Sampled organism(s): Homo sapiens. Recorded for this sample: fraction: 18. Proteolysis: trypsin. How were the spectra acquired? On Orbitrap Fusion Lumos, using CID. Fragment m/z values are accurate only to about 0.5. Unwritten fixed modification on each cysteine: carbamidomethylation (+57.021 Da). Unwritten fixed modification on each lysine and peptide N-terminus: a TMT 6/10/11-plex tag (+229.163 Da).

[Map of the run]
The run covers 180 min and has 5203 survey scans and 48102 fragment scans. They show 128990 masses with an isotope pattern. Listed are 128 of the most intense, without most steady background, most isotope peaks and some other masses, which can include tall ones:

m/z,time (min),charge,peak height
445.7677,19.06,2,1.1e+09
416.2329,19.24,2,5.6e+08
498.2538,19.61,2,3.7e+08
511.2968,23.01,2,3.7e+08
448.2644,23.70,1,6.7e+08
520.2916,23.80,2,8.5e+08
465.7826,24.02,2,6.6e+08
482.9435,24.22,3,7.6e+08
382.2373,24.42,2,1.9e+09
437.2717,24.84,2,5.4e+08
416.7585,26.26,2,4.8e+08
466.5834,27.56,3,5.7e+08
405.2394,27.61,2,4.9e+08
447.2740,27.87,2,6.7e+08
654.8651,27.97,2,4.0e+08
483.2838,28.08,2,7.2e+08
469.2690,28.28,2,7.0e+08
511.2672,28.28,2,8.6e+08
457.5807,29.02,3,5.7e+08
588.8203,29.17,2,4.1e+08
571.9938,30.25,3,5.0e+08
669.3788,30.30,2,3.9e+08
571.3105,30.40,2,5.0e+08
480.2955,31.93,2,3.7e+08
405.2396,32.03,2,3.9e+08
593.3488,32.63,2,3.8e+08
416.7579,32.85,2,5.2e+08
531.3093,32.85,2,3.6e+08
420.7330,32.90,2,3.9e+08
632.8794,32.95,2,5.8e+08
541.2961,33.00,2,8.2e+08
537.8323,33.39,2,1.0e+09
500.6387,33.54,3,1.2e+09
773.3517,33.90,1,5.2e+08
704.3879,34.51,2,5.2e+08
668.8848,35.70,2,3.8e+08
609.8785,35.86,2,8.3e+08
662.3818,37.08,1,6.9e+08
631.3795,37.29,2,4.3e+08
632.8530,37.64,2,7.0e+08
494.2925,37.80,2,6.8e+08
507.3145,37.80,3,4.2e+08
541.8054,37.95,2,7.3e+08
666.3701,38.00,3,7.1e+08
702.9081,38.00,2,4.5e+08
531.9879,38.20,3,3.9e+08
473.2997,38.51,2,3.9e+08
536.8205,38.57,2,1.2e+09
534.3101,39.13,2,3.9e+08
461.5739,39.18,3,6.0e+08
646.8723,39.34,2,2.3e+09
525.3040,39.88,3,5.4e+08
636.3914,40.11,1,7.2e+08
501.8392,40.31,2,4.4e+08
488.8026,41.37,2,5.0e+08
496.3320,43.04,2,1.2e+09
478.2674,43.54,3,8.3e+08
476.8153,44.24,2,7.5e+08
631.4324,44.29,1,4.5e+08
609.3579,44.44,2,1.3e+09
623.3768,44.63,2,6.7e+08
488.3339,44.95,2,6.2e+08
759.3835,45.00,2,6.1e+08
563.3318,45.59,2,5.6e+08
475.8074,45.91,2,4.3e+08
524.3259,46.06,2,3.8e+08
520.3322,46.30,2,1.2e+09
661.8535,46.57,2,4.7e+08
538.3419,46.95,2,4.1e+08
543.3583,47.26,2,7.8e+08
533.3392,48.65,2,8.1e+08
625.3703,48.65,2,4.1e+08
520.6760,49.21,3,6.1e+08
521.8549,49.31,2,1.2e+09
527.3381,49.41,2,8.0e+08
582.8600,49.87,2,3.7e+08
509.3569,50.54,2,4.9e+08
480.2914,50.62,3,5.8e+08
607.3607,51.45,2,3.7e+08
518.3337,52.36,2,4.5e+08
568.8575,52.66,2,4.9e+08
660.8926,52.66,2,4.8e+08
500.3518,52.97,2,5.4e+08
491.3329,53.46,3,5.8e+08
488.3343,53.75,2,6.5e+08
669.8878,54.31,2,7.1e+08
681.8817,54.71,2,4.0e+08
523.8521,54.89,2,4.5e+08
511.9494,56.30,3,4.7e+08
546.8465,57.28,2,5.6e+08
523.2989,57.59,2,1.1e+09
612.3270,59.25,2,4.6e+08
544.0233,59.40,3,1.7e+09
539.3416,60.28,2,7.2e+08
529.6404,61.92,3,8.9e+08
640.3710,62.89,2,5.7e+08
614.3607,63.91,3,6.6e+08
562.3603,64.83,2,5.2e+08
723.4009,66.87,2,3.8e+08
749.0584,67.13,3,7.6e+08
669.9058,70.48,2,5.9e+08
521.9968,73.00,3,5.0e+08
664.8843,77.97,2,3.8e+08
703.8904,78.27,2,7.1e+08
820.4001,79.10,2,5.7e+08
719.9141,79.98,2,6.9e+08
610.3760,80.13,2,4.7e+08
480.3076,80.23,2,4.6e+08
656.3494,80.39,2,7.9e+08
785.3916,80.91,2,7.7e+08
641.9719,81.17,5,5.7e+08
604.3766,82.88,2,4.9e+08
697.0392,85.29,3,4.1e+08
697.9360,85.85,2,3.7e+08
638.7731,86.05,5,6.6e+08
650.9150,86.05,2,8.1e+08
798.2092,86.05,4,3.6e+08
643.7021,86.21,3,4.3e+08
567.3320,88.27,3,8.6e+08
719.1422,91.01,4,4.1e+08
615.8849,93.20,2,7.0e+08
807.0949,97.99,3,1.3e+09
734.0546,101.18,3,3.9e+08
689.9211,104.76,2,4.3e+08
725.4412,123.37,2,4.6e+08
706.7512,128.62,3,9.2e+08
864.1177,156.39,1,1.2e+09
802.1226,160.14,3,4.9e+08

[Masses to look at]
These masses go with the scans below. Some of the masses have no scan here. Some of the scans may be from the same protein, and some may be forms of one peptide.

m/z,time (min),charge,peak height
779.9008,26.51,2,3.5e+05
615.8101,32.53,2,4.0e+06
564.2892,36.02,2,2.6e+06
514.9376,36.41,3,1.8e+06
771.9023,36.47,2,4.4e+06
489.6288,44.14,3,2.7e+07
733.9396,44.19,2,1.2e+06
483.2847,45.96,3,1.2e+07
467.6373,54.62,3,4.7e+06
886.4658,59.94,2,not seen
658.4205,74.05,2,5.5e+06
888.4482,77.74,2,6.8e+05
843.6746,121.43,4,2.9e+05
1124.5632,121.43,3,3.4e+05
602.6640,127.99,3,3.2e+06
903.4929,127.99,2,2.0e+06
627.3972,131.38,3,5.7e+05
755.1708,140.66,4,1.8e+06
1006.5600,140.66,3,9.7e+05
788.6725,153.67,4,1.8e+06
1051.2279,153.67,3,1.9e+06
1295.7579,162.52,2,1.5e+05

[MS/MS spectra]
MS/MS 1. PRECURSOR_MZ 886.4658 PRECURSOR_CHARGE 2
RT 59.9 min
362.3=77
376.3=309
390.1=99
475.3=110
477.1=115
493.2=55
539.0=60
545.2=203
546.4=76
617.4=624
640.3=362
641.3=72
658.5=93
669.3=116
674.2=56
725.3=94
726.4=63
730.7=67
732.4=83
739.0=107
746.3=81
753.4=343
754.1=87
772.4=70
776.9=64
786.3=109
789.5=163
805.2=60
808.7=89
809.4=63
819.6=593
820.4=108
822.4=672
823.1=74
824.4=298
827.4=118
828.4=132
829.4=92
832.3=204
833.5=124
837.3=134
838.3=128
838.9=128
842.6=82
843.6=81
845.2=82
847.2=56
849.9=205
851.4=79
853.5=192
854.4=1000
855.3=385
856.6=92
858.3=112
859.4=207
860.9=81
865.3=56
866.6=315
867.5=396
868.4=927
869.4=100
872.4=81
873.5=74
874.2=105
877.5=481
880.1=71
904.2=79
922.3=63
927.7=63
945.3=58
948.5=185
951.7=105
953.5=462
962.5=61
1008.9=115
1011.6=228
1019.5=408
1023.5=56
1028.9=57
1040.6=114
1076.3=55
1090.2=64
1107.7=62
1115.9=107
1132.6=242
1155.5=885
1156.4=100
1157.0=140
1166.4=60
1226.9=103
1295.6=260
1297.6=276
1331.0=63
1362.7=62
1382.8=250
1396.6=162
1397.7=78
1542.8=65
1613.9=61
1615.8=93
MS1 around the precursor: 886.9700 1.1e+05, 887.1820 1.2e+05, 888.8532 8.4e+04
Rank 1: CSYIAESDAAVK
Confidence: confident, 99%
From: Amyloid protein-binding protein 2 (APPBP2, Q92624)
Peak identities: 376.3: y(1), 475.3: y(2), 546.4: y(3), 617.4: y(4), 732.4: y(5), 819.6: y(6), 948.5: y(7), 1019.5: y(8), 1132.6: y(9), 1295.6: y(10), 1382.8: y(11), 390.1: b(1), 477.1: b(2), 640.3: b(3), 753.4: b(4), 824.4: b(5), 953.5: b(6), 1040.6: b(7), 1155.5: b(8), 1297.6: b(10), 1396.6: b(11), 362.3: a(1), 725.3: a(4), 877.5: prec-H2O²⁺, 641.3: b(3) iso1, 1156.4: b(8) iso1, 1397.7: b(11) iso1

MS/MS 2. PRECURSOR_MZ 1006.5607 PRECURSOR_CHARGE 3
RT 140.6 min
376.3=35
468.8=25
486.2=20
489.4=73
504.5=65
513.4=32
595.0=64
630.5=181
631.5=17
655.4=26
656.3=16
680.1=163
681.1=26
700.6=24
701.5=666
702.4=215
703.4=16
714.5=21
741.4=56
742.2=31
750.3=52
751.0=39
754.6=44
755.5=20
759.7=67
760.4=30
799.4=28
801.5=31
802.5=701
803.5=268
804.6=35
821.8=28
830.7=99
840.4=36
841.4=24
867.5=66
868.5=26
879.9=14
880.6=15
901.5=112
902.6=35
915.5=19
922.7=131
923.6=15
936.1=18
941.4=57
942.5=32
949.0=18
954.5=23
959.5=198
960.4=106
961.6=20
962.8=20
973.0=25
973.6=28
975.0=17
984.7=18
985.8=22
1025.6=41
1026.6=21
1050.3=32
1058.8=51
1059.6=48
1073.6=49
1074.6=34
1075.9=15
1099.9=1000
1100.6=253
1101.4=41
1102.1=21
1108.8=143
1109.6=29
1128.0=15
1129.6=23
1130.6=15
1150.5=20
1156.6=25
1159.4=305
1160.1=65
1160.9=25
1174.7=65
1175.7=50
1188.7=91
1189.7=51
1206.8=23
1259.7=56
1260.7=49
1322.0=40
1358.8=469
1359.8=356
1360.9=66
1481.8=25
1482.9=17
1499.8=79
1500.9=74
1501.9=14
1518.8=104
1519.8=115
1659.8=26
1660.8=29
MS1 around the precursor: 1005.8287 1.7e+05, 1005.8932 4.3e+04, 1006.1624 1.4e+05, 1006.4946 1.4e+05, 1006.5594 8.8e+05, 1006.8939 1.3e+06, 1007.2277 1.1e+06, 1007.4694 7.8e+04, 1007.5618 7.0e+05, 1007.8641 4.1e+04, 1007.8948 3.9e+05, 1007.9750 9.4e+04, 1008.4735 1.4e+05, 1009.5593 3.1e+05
Rank 1: APGSLVISAYAVCPDITATVTPDLK
Confidence: confident, 99%
From: Phosphoribosylformylglycinamidine synthase (PFAS, O15067)
Peak identities: 376.3: y(1), 489.4: y(2), 701.5: y(4), 802.5: y(5), 901.5: y(6), 1073.6: y(8), 1174.7: y(9), 1499.8: y(12), 1659.8: y(13), 830.7: y(13)²⁺, 655.4: b(5), 754.6: b(6), 867.5: b(7), 954.5: b(8), 1025.6: b(9), 1188.7: b(10), 1259.7: b(11), 630.5: b(11)²⁺, 1358.8: b(12), 680.1: b(12)²⁺, 1518.8: b(13), 922.7: b(16)²⁺, 973.0: b(17)²⁺, 1108.8: b(20)²⁺, 1159.4: b(21)²⁺, 1156.6: y(9)-H2O, 1481.8: y(12)-H2O, 1099.9: b(20)-H2O²⁺, 702.4: y(4) iso1, 755.5: b(6) iso1, 803.5: y(5) iso1, 868.5: b(7) iso1, 902.6: y(6) iso1, 1026.6: b(9) iso1, 1074.6: y(8) iso1, 1175.7: y(9) iso1, 1189.7: b(10) iso1, 1260.7: b(11) iso1, 1359.8: b(12) iso1, 1482.9: y(12)-H2O iso1, 1519.8: b(13) iso1, 1660.8: y(13) iso1

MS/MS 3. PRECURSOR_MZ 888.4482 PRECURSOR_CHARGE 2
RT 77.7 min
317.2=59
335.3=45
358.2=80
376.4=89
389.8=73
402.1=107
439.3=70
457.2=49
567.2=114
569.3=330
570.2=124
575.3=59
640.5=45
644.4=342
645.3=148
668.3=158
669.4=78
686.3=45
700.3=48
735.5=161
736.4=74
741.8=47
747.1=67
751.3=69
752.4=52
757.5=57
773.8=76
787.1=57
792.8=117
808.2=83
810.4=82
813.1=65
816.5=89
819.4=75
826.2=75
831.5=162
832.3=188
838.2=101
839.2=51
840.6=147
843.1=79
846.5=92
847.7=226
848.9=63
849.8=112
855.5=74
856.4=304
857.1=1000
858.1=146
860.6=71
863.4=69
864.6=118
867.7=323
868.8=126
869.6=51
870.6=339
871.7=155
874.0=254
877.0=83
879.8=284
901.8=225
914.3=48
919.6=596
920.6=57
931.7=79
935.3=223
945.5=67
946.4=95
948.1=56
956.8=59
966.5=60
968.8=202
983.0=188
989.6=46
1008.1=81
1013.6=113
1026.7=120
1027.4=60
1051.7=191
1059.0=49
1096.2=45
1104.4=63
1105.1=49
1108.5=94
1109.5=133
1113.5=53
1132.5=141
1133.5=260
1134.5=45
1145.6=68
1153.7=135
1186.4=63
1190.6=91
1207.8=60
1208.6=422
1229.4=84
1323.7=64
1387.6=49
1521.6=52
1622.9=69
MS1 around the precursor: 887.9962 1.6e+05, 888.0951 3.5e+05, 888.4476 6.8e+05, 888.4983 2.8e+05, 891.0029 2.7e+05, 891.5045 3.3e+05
Rank 1: SHDVYWDIEGAVR
Confidence: fairly confident, 90%
From: GPI-anchor transamidase component PIGS (PIGS, Q96S52)
Peak identities: 402.1: y(4), 644.4: y(6), 945.5: y(8), 1108.5: y(9), 317.2: b(1), 569.3: b(3), 668.3: b(4), 831.5: b(5), 1132.5: b(7), 1190.6: y(10)-NH3, 640.5: a(4), 989.6: a(6), 879.8: prec-H2O²⁺, 570.2: b(3) iso1, 645.3: y(6) iso1, 669.4: b(4) iso1

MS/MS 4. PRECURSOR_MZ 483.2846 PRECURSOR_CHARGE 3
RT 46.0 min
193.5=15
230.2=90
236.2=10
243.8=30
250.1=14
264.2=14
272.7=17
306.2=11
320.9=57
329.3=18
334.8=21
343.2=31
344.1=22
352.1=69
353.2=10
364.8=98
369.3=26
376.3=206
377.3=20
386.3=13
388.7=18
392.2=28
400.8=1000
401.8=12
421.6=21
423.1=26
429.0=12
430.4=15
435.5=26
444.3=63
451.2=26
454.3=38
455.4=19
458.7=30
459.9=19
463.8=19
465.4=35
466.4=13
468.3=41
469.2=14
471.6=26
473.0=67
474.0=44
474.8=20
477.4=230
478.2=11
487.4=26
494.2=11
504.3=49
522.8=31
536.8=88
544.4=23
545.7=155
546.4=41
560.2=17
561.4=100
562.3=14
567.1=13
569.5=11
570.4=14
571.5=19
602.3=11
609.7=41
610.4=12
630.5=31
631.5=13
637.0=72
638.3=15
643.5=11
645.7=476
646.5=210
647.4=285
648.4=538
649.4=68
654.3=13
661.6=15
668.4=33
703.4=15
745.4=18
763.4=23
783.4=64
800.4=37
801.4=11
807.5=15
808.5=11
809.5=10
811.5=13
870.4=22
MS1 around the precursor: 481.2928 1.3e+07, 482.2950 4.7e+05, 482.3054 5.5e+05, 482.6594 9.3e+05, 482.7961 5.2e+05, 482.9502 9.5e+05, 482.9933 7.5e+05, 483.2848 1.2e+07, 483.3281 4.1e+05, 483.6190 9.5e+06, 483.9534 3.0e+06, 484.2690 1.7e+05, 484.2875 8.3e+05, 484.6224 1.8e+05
Rank 1: RLWDSGQK
Confidence: confident, 99%
From: Nucleus accumbens-associated protein 1 (NACC1, Q96RE7)
Peak identities: 376.3: y(1), 504.3: y(2), 561.4: y(3), 648.4: y(4), 763.4: y(5), 800.4: b(4), 400.8: b(4)²⁺, 444.3: b(5)²⁺, 536.8: b(7)²⁺, 668.4: b(3)-NH3, 477.4: prec-H2O³⁺, 377.3: y(1) iso1, 562.3: y(3) iso1, 649.4: y(4) iso1, 801.4: b(4) iso1

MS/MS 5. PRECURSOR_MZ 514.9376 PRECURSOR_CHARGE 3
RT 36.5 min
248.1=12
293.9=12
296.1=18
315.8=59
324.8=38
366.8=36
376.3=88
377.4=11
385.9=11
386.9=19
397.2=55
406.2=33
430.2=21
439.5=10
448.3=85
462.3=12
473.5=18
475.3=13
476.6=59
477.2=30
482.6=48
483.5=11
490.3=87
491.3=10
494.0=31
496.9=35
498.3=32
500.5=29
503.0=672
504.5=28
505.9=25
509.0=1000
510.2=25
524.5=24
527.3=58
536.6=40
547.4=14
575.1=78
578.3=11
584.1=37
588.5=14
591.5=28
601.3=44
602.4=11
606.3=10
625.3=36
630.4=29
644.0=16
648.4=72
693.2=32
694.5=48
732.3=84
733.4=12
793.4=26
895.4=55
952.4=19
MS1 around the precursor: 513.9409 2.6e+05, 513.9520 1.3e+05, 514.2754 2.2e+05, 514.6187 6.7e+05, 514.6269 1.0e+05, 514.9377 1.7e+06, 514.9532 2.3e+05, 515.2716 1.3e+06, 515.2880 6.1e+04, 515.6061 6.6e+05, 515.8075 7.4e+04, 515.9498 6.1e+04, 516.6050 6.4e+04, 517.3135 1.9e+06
Rank 1: ENQMYGTNK
Confidence: confident, 99%
From: Kinesin-like protein KIF23 (KIF23, Q02241)
Peak identities: 376.3: y(1), 490.3: y(2), 648.4: y(4), 324.8: y(4)²⁺, 406.2: y(5)²⁺, 601.3: b(3), 732.3: b(4), 366.8: b(4)²⁺, 895.4: b(5), 448.3: b(5)²⁺, 630.4: y(4)-H2O, 509.0: prec-H2O³⁺, 377.4: y(1) iso1, 491.3: y(2) iso1, 602.4: b(3) iso1, 733.4: b(4) iso1

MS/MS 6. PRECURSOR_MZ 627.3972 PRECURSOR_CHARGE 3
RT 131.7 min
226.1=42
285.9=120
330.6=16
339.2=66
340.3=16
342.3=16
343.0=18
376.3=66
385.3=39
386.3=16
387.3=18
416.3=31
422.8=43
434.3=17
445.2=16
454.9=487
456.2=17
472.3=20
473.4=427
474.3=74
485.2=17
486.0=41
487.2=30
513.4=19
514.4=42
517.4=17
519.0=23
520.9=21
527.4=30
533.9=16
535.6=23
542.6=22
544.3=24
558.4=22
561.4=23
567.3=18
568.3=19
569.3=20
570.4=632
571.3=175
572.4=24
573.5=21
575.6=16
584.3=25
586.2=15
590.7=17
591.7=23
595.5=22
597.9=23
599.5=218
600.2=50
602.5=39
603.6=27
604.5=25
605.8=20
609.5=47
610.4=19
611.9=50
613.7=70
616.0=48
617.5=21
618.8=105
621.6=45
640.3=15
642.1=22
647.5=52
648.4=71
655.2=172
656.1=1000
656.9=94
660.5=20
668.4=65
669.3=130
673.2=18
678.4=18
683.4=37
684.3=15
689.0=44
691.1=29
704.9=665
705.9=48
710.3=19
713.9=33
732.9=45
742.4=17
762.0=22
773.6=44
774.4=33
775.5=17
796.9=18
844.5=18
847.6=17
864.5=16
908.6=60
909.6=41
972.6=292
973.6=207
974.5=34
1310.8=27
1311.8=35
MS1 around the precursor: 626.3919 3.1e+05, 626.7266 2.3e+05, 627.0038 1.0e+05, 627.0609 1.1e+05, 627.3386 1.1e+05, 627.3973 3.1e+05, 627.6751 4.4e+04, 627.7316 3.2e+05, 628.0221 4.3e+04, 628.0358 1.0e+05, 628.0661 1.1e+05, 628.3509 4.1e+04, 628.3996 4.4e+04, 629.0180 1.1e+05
Rank 1: LLFGIAQPQLPPK
Confidence: confident, 99%
From: GPI-anchor transamidase component PIGS (PIGS, Q96S52)
Peak identities: 376.3: y(1), 473.4: y(2), 570.4: y(3), 285.9: y(3)²⁺, 683.4: y(4), 908.6: y(6), 454.9: y(6)²⁺, 519.0: y(7)²⁺, 660.5: b(4), 773.6: b(5), 844.5: b(6), 422.8: b(6)²⁺, 972.6: b(7), 599.5: b(9)²⁺, 1310.8: b(10), 656.1: b(10)²⁺, 704.9: b(11)²⁺, 474.3: y(2) iso1, 571.3: y(3) iso1, 684.3: y(4) iso1, 909.6: y(6) iso1, 973.6: b(7) iso1

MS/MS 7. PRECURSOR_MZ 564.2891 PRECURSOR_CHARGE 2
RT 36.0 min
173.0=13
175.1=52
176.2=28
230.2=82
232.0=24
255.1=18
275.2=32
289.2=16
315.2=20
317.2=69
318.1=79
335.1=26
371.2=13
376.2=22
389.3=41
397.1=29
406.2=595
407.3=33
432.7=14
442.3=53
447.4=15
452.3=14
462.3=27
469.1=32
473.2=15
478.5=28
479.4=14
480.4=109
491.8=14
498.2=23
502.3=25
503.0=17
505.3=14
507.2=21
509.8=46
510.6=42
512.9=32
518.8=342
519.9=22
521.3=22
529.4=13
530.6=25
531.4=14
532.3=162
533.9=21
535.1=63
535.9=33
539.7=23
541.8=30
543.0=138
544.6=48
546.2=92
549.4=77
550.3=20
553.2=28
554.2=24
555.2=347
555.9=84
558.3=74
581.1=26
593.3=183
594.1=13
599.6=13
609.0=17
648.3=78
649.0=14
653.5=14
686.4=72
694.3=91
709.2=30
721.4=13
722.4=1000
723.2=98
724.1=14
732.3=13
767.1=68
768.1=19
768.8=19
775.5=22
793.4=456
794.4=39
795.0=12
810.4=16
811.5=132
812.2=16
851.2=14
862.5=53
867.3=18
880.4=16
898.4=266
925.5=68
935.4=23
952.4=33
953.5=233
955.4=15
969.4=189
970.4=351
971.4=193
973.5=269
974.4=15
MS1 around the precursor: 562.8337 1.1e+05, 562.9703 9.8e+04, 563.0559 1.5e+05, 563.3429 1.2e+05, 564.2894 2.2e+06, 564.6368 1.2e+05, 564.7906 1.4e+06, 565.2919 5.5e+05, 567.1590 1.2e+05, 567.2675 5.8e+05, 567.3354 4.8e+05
Rank 1: SYLEACR
Confidence: confident, 99%
From: DNA topoisomerase 2-binding protein 1 (TOPBP1, Q92547) (or a close relative)
Peak identities: 175.1: y(1), 335.1: y(2), 406.2: y(3), 648.3: y(5), 811.5: y(6), 317.2: b(1), 480.4: b(2), 593.3: b(3), 722.4: b(4), 793.4: b(5), 953.5: b(6), 462.3: b(2)-H2O, 775.5: b(5)-H2O, 935.4: b(6)-H2O, 925.5: a(6), 555.2: prec-H2O²⁺, 407.3: y(3) iso1, 723.2: b(4) iso1

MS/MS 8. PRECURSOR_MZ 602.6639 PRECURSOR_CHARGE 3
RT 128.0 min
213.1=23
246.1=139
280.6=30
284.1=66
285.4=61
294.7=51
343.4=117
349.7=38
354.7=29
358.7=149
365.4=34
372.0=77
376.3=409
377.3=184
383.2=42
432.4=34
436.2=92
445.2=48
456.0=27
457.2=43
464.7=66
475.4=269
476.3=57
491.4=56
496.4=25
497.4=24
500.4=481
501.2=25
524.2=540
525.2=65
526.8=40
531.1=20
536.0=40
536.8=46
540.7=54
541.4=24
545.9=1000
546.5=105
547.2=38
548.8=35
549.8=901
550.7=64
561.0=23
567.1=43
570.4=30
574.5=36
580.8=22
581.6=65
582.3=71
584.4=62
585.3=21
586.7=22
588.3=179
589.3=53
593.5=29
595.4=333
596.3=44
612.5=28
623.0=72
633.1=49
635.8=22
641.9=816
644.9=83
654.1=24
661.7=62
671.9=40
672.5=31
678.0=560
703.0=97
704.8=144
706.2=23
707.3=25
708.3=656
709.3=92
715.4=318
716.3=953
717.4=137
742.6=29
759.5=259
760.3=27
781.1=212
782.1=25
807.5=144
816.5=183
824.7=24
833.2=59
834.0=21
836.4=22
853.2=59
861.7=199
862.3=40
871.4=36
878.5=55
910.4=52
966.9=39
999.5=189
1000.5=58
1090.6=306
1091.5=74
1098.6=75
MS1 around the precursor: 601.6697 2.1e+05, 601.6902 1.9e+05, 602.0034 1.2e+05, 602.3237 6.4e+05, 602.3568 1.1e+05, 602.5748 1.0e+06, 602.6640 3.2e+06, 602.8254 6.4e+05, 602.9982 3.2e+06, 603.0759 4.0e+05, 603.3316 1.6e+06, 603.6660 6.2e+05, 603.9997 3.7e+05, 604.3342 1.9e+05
Rank 1: SGTLQPDAVLAFMAR
Confidence: confident, 99%
From: F-box/LRR-repeat protein 18 (FBXL18, Q96ME1)
Peak identities: 246.1: y(2), 524.2: y(4), 595.4: y(5), 708.3: y(6), 807.5: y(7), 878.5: y(8), 1090.6: y(10), 545.9: y(10)²⁺, 588.3: b(4), 716.3: b(5), 358.7: b(5)²⁺, 999.5: b(8), 500.4: b(8)²⁺, 1098.6: b(9), 549.8: b(9)²⁺, 641.9: b(11)²⁺, 715.4: b(12)²⁺, 781.1: b(13)²⁺, 816.5: b(14)²⁺, 525.2: y(4) iso1, 589.3: b(4) iso1, 596.3: y(5) iso1, 709.3: y(6) iso1, 717.4: b(5) iso1, 1000.5: b(8) iso1, 1091.5: y(10) iso1

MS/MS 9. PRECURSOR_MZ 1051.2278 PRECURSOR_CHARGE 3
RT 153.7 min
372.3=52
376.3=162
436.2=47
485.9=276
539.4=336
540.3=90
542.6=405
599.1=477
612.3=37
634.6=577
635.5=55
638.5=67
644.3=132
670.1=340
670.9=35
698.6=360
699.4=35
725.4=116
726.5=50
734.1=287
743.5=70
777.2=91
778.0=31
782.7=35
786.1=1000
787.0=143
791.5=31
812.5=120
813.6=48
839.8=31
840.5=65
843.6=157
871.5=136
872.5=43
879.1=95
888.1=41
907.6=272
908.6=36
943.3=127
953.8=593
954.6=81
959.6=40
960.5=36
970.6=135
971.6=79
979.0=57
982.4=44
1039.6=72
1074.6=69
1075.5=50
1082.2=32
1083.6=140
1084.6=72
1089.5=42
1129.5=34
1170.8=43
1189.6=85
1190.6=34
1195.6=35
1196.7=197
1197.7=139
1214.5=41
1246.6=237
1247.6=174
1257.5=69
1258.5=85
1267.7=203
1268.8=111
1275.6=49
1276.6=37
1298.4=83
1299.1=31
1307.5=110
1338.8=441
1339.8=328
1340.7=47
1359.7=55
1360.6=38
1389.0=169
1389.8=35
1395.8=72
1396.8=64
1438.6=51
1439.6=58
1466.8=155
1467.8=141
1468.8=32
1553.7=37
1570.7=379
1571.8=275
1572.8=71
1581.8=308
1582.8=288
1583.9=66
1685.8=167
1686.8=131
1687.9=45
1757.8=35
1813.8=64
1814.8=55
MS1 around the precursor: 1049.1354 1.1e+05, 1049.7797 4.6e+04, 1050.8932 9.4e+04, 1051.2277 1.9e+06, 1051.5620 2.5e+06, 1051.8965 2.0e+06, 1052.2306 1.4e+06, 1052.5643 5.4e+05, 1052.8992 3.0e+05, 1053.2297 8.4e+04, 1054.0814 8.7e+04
Rank 1: NNSVVQVLLAAGADPNLGDDFSSVYK
Confidence: confident, 99%
From: Mitochondrial disaggregase (CLPB, Q9H078)
Peak identities: 376.3: y(1), 539.4: y(2), 638.5: y(3), 725.4: y(4), 812.5: y(5), 959.6: y(6), 1074.6: y(7), 1189.6: y(8), 1246.6: y(9), 1359.7: y(10), 1570.7: y(12), 786.1: y(12)²⁺, 1685.8: y(13), 843.6: y(13)²⁺, 879.1: y(14)²⁺, 1813.8: y(15), 907.6: y(15)²⁺, 943.3: y(16)²⁺, 644.3: b(4), 743.5: b(5), 871.5: b(6), 970.6: b(7), 485.9: b(7)²⁺, 1083.6: b(8), 542.6: b(8)²⁺, 1196.7: b(9), 599.1: b(9)²⁺, 1267.7: b(10), 634.6: b(10)²⁺, 1338.8: b(11), 670.1: b(11)²⁺, 1395.8: b(12), 698.6: b(12)²⁺, 1466.8: b(13), 734.1: b(13)²⁺, 1581.8: b(14), 791.5: b(14)²⁺, 953.8: b(17)²⁺, 1039.6: b(19)²⁺, 1170.8: b(21)²⁺, 1307.5: b(24)²⁺, 1389.0: b(25)²⁺, 1553.7: y(12)-NH3, 888.1: b(16)-H2O²⁺, 1298.4: b(24)-H2O²⁺, 540.3: y(2) iso1, 813.6: y(5) iso1, 872.5: b(6) iso1, 971.6: b(7) iso1, 1075.5: y(7) iso1, 1084.6: b(8) iso1, 1190.6: y(8) iso1, 1197.7: b(9) iso1, 1247.6: y(9) iso1, 1268.8: b(10) iso1, 1339.8: b(11) iso1, 1360.6: y(10) iso1, 1396.8: b(12) iso1, 1467.8: b(13) iso1, 1571.8: y(12) iso1, 1582.8: b(14) iso1, 1686.8: y(13) iso1, 1814.8: y(15) iso1

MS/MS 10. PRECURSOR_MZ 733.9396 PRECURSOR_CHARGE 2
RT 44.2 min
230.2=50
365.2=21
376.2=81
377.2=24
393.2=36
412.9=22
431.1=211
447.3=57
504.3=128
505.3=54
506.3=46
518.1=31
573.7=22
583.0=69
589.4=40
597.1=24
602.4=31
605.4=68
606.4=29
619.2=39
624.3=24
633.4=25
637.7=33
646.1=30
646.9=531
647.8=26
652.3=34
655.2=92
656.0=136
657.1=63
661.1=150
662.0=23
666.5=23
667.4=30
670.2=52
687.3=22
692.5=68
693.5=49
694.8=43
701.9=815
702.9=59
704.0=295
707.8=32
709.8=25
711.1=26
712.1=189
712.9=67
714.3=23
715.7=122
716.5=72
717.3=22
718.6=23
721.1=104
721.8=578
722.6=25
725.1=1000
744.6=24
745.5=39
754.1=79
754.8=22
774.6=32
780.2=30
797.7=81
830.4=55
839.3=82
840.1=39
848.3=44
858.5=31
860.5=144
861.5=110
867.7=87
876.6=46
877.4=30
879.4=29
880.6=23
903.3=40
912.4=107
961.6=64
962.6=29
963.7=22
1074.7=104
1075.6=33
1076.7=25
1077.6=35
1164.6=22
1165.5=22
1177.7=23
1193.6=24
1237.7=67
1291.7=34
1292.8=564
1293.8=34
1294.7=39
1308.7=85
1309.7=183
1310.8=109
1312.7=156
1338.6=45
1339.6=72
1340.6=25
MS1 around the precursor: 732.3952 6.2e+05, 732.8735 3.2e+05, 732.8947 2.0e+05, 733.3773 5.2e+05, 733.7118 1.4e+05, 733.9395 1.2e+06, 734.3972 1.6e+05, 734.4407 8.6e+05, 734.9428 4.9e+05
Rank 1: YLTNKVDR
Confidence: fairly confident, 95%
From: Phosphoribosylformylglycinamidine synthase (PFAS, O15067)
Peak identities: 860.5: y(5), 431.1: y(5)²⁺, 961.6: y(6), 1074.7: y(7), 393.2: b(1), 506.3: b(2), 1177.7: b(6), 1292.8: b(7), 646.9: b(7)²⁺, 589.4: b(3)-H2O, 725.1: prec-H2O²⁺, 962.6: y(6) iso1, 1075.6: y(7) iso1, 1293.8: b(7) iso1

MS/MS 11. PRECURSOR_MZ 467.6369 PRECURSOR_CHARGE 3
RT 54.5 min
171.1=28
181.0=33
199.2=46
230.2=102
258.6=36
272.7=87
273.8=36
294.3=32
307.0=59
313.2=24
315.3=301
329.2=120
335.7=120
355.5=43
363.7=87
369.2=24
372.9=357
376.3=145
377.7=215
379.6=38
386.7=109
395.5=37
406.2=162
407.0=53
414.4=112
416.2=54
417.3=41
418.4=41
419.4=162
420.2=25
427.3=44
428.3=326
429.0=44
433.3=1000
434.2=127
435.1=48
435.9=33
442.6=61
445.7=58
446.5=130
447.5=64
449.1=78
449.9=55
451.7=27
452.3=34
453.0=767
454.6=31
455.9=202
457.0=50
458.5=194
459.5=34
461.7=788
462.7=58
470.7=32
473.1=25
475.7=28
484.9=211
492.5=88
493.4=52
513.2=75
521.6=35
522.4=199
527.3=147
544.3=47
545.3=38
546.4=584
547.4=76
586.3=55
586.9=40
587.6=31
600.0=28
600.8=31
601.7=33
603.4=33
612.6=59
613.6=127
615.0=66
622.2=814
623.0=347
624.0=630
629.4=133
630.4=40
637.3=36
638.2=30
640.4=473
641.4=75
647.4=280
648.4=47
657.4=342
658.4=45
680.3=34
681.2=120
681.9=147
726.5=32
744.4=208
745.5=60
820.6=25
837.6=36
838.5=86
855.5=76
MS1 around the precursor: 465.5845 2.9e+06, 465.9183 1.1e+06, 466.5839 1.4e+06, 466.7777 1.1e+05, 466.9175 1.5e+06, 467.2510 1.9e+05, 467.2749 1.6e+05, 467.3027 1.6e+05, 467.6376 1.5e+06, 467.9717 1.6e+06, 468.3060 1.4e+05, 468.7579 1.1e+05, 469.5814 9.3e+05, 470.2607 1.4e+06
Rank 1: RTGIPTLGK
Confidence: confident, 99%
From: Bifunctional methylenetetrahydrofolate dehydrogenase/cyclohydrolase, mitochondrial (MTHFD2, P13995)
Peak identities: 376.3: y(1), 433.3: y(2), 546.4: y(3), 647.4: y(4), 744.4: y(5), 372.9: y(5)²⁺, 544.3: b(3), 272.7: b(3)²⁺, 657.4: b(4), 329.2: b(4)²⁺, 377.7: b(5)²⁺, 855.5: b(6), 428.3: b(6)²⁺, 484.9: b(7)²⁺, 363.7: y(5)-H2O²⁺, 527.3: b(3)-NH3, 838.5: b(6)-NH3, 419.4: b(6)-H2O²⁺, 461.7: prec-H2O³⁺, 434.2: y(2) iso1, 547.4: y(3) iso1, 648.4: y(4) iso1, 658.4: b(4) iso1, 745.5: y(5) iso1

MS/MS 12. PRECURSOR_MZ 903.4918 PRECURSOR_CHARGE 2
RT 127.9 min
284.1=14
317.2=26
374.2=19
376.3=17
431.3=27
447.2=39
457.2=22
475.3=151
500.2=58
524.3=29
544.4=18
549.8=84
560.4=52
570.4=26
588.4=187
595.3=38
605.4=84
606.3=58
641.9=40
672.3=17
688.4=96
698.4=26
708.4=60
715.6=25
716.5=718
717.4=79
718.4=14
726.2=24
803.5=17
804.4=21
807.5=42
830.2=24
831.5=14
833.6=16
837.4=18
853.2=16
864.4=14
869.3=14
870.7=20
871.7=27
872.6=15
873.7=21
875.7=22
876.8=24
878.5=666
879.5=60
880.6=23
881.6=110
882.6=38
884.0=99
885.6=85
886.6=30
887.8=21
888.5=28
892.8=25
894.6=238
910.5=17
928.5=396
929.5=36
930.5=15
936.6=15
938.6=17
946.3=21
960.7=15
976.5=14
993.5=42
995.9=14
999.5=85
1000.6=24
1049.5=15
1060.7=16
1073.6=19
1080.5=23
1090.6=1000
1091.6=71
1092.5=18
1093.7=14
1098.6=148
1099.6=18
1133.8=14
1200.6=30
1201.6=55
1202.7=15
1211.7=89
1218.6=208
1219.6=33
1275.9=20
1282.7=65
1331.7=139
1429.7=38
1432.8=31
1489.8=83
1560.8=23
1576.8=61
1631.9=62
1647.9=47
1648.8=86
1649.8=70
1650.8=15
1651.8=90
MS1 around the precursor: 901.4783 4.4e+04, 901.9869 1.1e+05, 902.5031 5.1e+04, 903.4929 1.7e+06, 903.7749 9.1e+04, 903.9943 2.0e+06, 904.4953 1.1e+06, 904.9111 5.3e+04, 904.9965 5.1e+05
The same neutral mass as scan 8, at another charge and at about the same time. The peaks in common include scan 8's b(8), b(9), y(4), y(5), y(6), y(7), y(8) and y(10).
Rank 1: SGTLQPDAVLAFMAR
Confidence: confident, 99%
From: F-box/LRR-repeat protein 18 (FBXL18, Q96ME1)
Peak identities: 524.3: y(4), 595.3: y(5), 708.4: y(6), 807.5: y(7), 878.5: y(8), 993.5: y(9), 1090.6: y(10), 1218.6: y(11), 1331.7: y(12), 1432.8: y(13), 1489.8: y(14), 317.2: b(1), 475.3: b(3), 588.4: b(4), 716.5: b(5), 928.5: b(7), 999.5: b(8), 1098.6: b(9), 1211.7: b(10), 1282.7: b(11), 1429.7: b(12), 1560.8: b(13), 1631.9: b(14), 1200.6: y(11)-H2O, 1201.6: y(11)-NH3, 457.2: b(3)-H2O, 570.4: b(4)-H2O, 698.4: b(5)-H2O, 910.5: b(7)-H2O, 1080.5: b(9)-H2O, 447.2: a(3), 560.4: a(4), 688.4: a(5), 894.6: prec-H2O²⁺, 717.4: b(5) iso1, 879.5: y(8) iso1, 929.5: b(7) iso1, 1000.6: b(8) iso1, 1091.6: y(10) iso1, 1099.6: b(9) iso1, 1202.7: y(11)-NH3 iso1, 1219.6: y(11) iso1

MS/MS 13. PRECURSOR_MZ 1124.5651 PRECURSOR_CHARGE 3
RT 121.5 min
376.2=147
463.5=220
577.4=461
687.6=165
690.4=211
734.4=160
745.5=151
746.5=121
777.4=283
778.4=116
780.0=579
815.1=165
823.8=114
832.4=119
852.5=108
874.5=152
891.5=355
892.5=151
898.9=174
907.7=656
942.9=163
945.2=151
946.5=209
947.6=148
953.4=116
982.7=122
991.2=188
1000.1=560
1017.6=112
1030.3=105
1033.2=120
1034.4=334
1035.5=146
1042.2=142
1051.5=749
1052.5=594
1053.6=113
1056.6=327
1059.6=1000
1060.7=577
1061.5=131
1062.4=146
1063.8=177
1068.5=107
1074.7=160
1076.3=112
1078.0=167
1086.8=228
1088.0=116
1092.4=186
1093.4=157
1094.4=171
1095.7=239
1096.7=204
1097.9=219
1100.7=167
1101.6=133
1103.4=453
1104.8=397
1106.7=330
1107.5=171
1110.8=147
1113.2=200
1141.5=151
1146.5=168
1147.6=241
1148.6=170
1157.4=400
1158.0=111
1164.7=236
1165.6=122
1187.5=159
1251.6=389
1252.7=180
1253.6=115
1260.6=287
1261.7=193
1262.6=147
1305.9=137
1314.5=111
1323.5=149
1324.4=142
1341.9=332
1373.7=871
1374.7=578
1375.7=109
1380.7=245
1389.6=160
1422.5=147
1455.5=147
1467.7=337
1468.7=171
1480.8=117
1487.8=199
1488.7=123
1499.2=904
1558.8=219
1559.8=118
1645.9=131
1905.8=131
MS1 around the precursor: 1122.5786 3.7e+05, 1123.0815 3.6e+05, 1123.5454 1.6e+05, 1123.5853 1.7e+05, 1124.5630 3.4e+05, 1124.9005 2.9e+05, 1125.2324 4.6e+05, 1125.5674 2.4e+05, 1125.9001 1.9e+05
Rank 1: TLSDVSNISNINASCVSESICNSLNSK
Confidence: confident, 99%
From: DNA topoisomerase 2-binding protein 1 (TOPBP1, Q92547)
Peak identities: 376.2: y(1), 577.4: y(3), 690.4: y(4), 777.4: y(5), 891.5: y(6), 1051.5: y(7), 1164.7: y(8), 1251.6: y(9), 1380.7: y(10), 1467.7: y(11), 734.4: y(11)²⁺, 907.7: y(14)²⁺, 942.9: y(15)²⁺, 1000.1: y(16)²⁺, 1056.6: y(17)²⁺, 1157.4: y(19)²⁺, 745.5: b(5), 832.4: b(6), 946.5: b(7), 1059.6: b(8), 1260.6: b(10), 1373.7: b(11), 1487.8: b(12), 1558.8: b(13), 780.0: b(13)²⁺, 1645.9: b(14), 823.8: b(14)²⁺, 953.4: b(16)²⁺, 1104.8: b(19)²⁺, 1341.9: b(23)²⁺, 1455.5: b(25)²⁺, 1499.2: b(26)²⁺, 874.5: y(6)-NH3, 1147.6: y(8)-NH3, 1095.7: b(19)-H2O²⁺, 1146.5: b(9) or y(8)-H2O, 778.4: y(5) iso1, 892.5: y(6) iso1, 947.6: b(7) iso1, 1052.5: y(7) iso1, 1060.7: b(8) iso1, 1148.6: y(8)-NH3 iso1, 1165.6: y(8) iso1, 1252.7: y(9) iso1, 1261.7: b(10) iso1, 1374.7: b(11) iso1, 1468.7: y(11) iso1, 1488.7: b(12) iso1, 1559.8: b(13) iso1

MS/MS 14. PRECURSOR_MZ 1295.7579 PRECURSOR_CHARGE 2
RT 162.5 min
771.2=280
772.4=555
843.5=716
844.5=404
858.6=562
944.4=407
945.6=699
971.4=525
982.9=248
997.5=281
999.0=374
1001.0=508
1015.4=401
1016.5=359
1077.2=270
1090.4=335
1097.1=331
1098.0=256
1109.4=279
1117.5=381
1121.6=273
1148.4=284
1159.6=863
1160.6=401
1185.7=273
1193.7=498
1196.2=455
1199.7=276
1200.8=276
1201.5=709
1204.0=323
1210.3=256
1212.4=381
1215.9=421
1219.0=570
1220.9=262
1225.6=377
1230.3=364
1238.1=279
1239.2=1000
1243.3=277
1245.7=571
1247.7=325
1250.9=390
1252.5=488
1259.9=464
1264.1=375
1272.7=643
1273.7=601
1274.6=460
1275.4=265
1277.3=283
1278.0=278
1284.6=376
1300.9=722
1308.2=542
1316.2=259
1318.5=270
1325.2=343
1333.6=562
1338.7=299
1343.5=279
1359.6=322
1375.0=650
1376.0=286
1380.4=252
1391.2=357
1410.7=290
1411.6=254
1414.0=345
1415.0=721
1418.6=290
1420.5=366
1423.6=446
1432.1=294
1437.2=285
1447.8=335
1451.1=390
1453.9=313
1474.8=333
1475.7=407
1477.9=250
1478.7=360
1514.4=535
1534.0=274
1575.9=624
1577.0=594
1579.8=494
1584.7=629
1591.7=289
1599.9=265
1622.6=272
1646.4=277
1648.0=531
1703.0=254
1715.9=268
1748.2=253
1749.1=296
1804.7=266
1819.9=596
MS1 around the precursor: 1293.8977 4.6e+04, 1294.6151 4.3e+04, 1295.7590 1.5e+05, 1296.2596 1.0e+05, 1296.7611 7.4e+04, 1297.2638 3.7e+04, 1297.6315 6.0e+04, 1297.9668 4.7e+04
Rank 1: SVENLATATTTLTSLAQLLGK
Confidence: fairly confident, 90%
From: GPI-anchor transamidase component PIGS (PIGS, Q96S52)
Peak identities: 858.6: y(6), 971.4: y(7), 1159.6: y(9), 1272.7: y(10), 1474.8: y(12), 1575.9: y(13), 1748.2: y(15), 772.4: b(5), 843.5: b(6), 944.4: b(7), 1015.4: b(8), 1318.5: b(11), 997.5: b(8)-H2O, 1199.7: b(10)-H2O, 1715.9: b(15)-NH3, 844.5: b(6) iso1, 1160.6: y(9) iso1, 1273.7: y(10) iso1, 1577.0: y(13) iso1, 1749.1: y(15) iso1

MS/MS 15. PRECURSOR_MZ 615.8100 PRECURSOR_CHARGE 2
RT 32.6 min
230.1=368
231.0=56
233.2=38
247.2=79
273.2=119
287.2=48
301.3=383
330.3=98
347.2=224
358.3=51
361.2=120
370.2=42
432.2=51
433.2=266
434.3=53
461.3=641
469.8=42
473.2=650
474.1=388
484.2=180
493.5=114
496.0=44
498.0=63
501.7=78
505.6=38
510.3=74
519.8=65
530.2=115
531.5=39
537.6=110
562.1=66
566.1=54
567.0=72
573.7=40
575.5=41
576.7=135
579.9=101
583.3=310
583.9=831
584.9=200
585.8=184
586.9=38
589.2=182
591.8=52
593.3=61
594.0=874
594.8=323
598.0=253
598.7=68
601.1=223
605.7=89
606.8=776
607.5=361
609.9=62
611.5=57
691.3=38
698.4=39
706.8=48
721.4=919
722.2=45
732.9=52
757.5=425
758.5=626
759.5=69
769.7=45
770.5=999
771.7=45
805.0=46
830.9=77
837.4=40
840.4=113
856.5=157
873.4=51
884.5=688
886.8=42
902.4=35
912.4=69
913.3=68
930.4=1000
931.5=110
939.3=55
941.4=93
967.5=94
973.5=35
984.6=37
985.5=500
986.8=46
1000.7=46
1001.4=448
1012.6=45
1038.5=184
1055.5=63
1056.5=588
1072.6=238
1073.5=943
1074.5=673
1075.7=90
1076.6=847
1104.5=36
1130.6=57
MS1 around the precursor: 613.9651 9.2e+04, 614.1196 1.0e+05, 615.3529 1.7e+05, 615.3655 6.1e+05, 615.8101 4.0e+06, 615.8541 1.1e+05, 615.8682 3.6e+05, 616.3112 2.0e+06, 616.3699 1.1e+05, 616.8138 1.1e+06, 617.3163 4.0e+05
Rank 1: ACPYYTAR
Confidence: confident, 98%
From: Fanconi anemia group J protein (BRIP1, Q9BX63)
Peak identities: 347.2: y(3), 510.3: y(4), 770.5: y(6), 930.4: y(7), 301.3: b(1), 461.3: b(2), 721.4: b(4), 884.5: b(5), 985.5: b(6), 1056.5: b(7), 330.3: y(3)-NH3, 912.4: y(7)-H2O, 967.5: b(6)-H2O, 1038.5: b(7)-H2O, 273.2: a(1), 433.2: a(2), 530.2: a(3), 606.8: prec-H2O²⁺, 722.2: b(4) iso1, 931.5: y(7) iso1

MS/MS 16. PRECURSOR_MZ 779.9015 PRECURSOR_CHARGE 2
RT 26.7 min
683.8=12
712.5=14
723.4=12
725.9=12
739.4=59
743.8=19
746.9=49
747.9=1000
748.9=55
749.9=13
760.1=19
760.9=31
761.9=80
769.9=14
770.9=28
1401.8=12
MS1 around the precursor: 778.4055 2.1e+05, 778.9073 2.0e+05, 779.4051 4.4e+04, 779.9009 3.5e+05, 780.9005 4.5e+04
Rank 1: ENQM[Oxidation]YGTNK
Confidence: doubtful, 35%
From: Kinesin-like protein KIF23 (KIF23, Q02241), if the peptide is right
Peak identities: 770.9: prec-H2O²⁺

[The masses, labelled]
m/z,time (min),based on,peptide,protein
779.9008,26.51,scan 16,ENQM[Oxidation]YGTNK (only a guess),"KIF23, if the peptide is right"
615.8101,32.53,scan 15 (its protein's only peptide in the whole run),ACPYYTAR,BRIP1 (rests on one peptide)
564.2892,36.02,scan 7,SYLEACR,TOPBP1 (or a close relative)
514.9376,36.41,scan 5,ENQMYGTNK,KIF23
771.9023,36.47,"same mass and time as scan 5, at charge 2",ENQMYGTNK,KIF23
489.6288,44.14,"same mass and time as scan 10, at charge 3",YLTNKVDR,PFAS
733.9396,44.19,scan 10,YLTNKVDR,PFAS
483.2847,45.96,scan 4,RLWDSGQK,NACC1
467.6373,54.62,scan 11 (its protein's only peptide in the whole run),RTGIPTLGK,MTHFD2 (rests on one peptide)
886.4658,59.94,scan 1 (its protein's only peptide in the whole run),CSYIAESDAAVK,APPBP2 (rests on one peptide)
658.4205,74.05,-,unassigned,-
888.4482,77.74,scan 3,SHDVYWDIEGAVR,PIGS
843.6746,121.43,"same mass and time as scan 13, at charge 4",TLSDVSNISNINASCVSESICNSLNSK,TOPBP1
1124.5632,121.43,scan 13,TLSDVSNISNINASCVSESICNSLNSK,TOPBP1
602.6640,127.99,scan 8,SGTLQPDAVLAFMAR,FBXL18
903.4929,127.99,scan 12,SGTLQPDAVLAFMAR,FBXL18
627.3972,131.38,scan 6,LLFGIAQPQLPPK,PIGS
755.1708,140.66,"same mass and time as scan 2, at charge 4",APGSLVISAYAVCPDITATVTPDLK,PFAS
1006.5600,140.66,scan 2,APGSLVISAYAVCPDITATVTPDLK,PFAS
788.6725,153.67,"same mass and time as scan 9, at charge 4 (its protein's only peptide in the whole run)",NNSVVQVLLAAGADPNLGDDFSSVYK,CLPB (rests on one peptide)
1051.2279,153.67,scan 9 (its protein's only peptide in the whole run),NNSVVQVLLAAGADPNLGDDFSSVYK,CLPB (rests on one peptide)
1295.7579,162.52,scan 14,SVENLATATTTLTSLAQLLGK,PIGS

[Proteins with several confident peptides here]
- Scans 2 and 10: 2 peptides of Phosphoribosylformylglycinamidine synthase (PFAS, O15067). These scans cover residues 679-686 and 819-843 of its 1338 residues.
- Scans 3, 6 and 14: 3 peptides of GPI-anchor transamidase component PIGS (PIGS, Q96S52). These scans cover residues 240-252, 395-407 and 431-451 of its 555 residues.
- Scans 7 and 13: 2 peptides of DNA topoisomerase 2-binding protein 1 (TOPBP1, Q92547). These scans cover residues 310-336 and 1332-1338 of its 1522 residues. 1 of the peptides could also come from a close relative.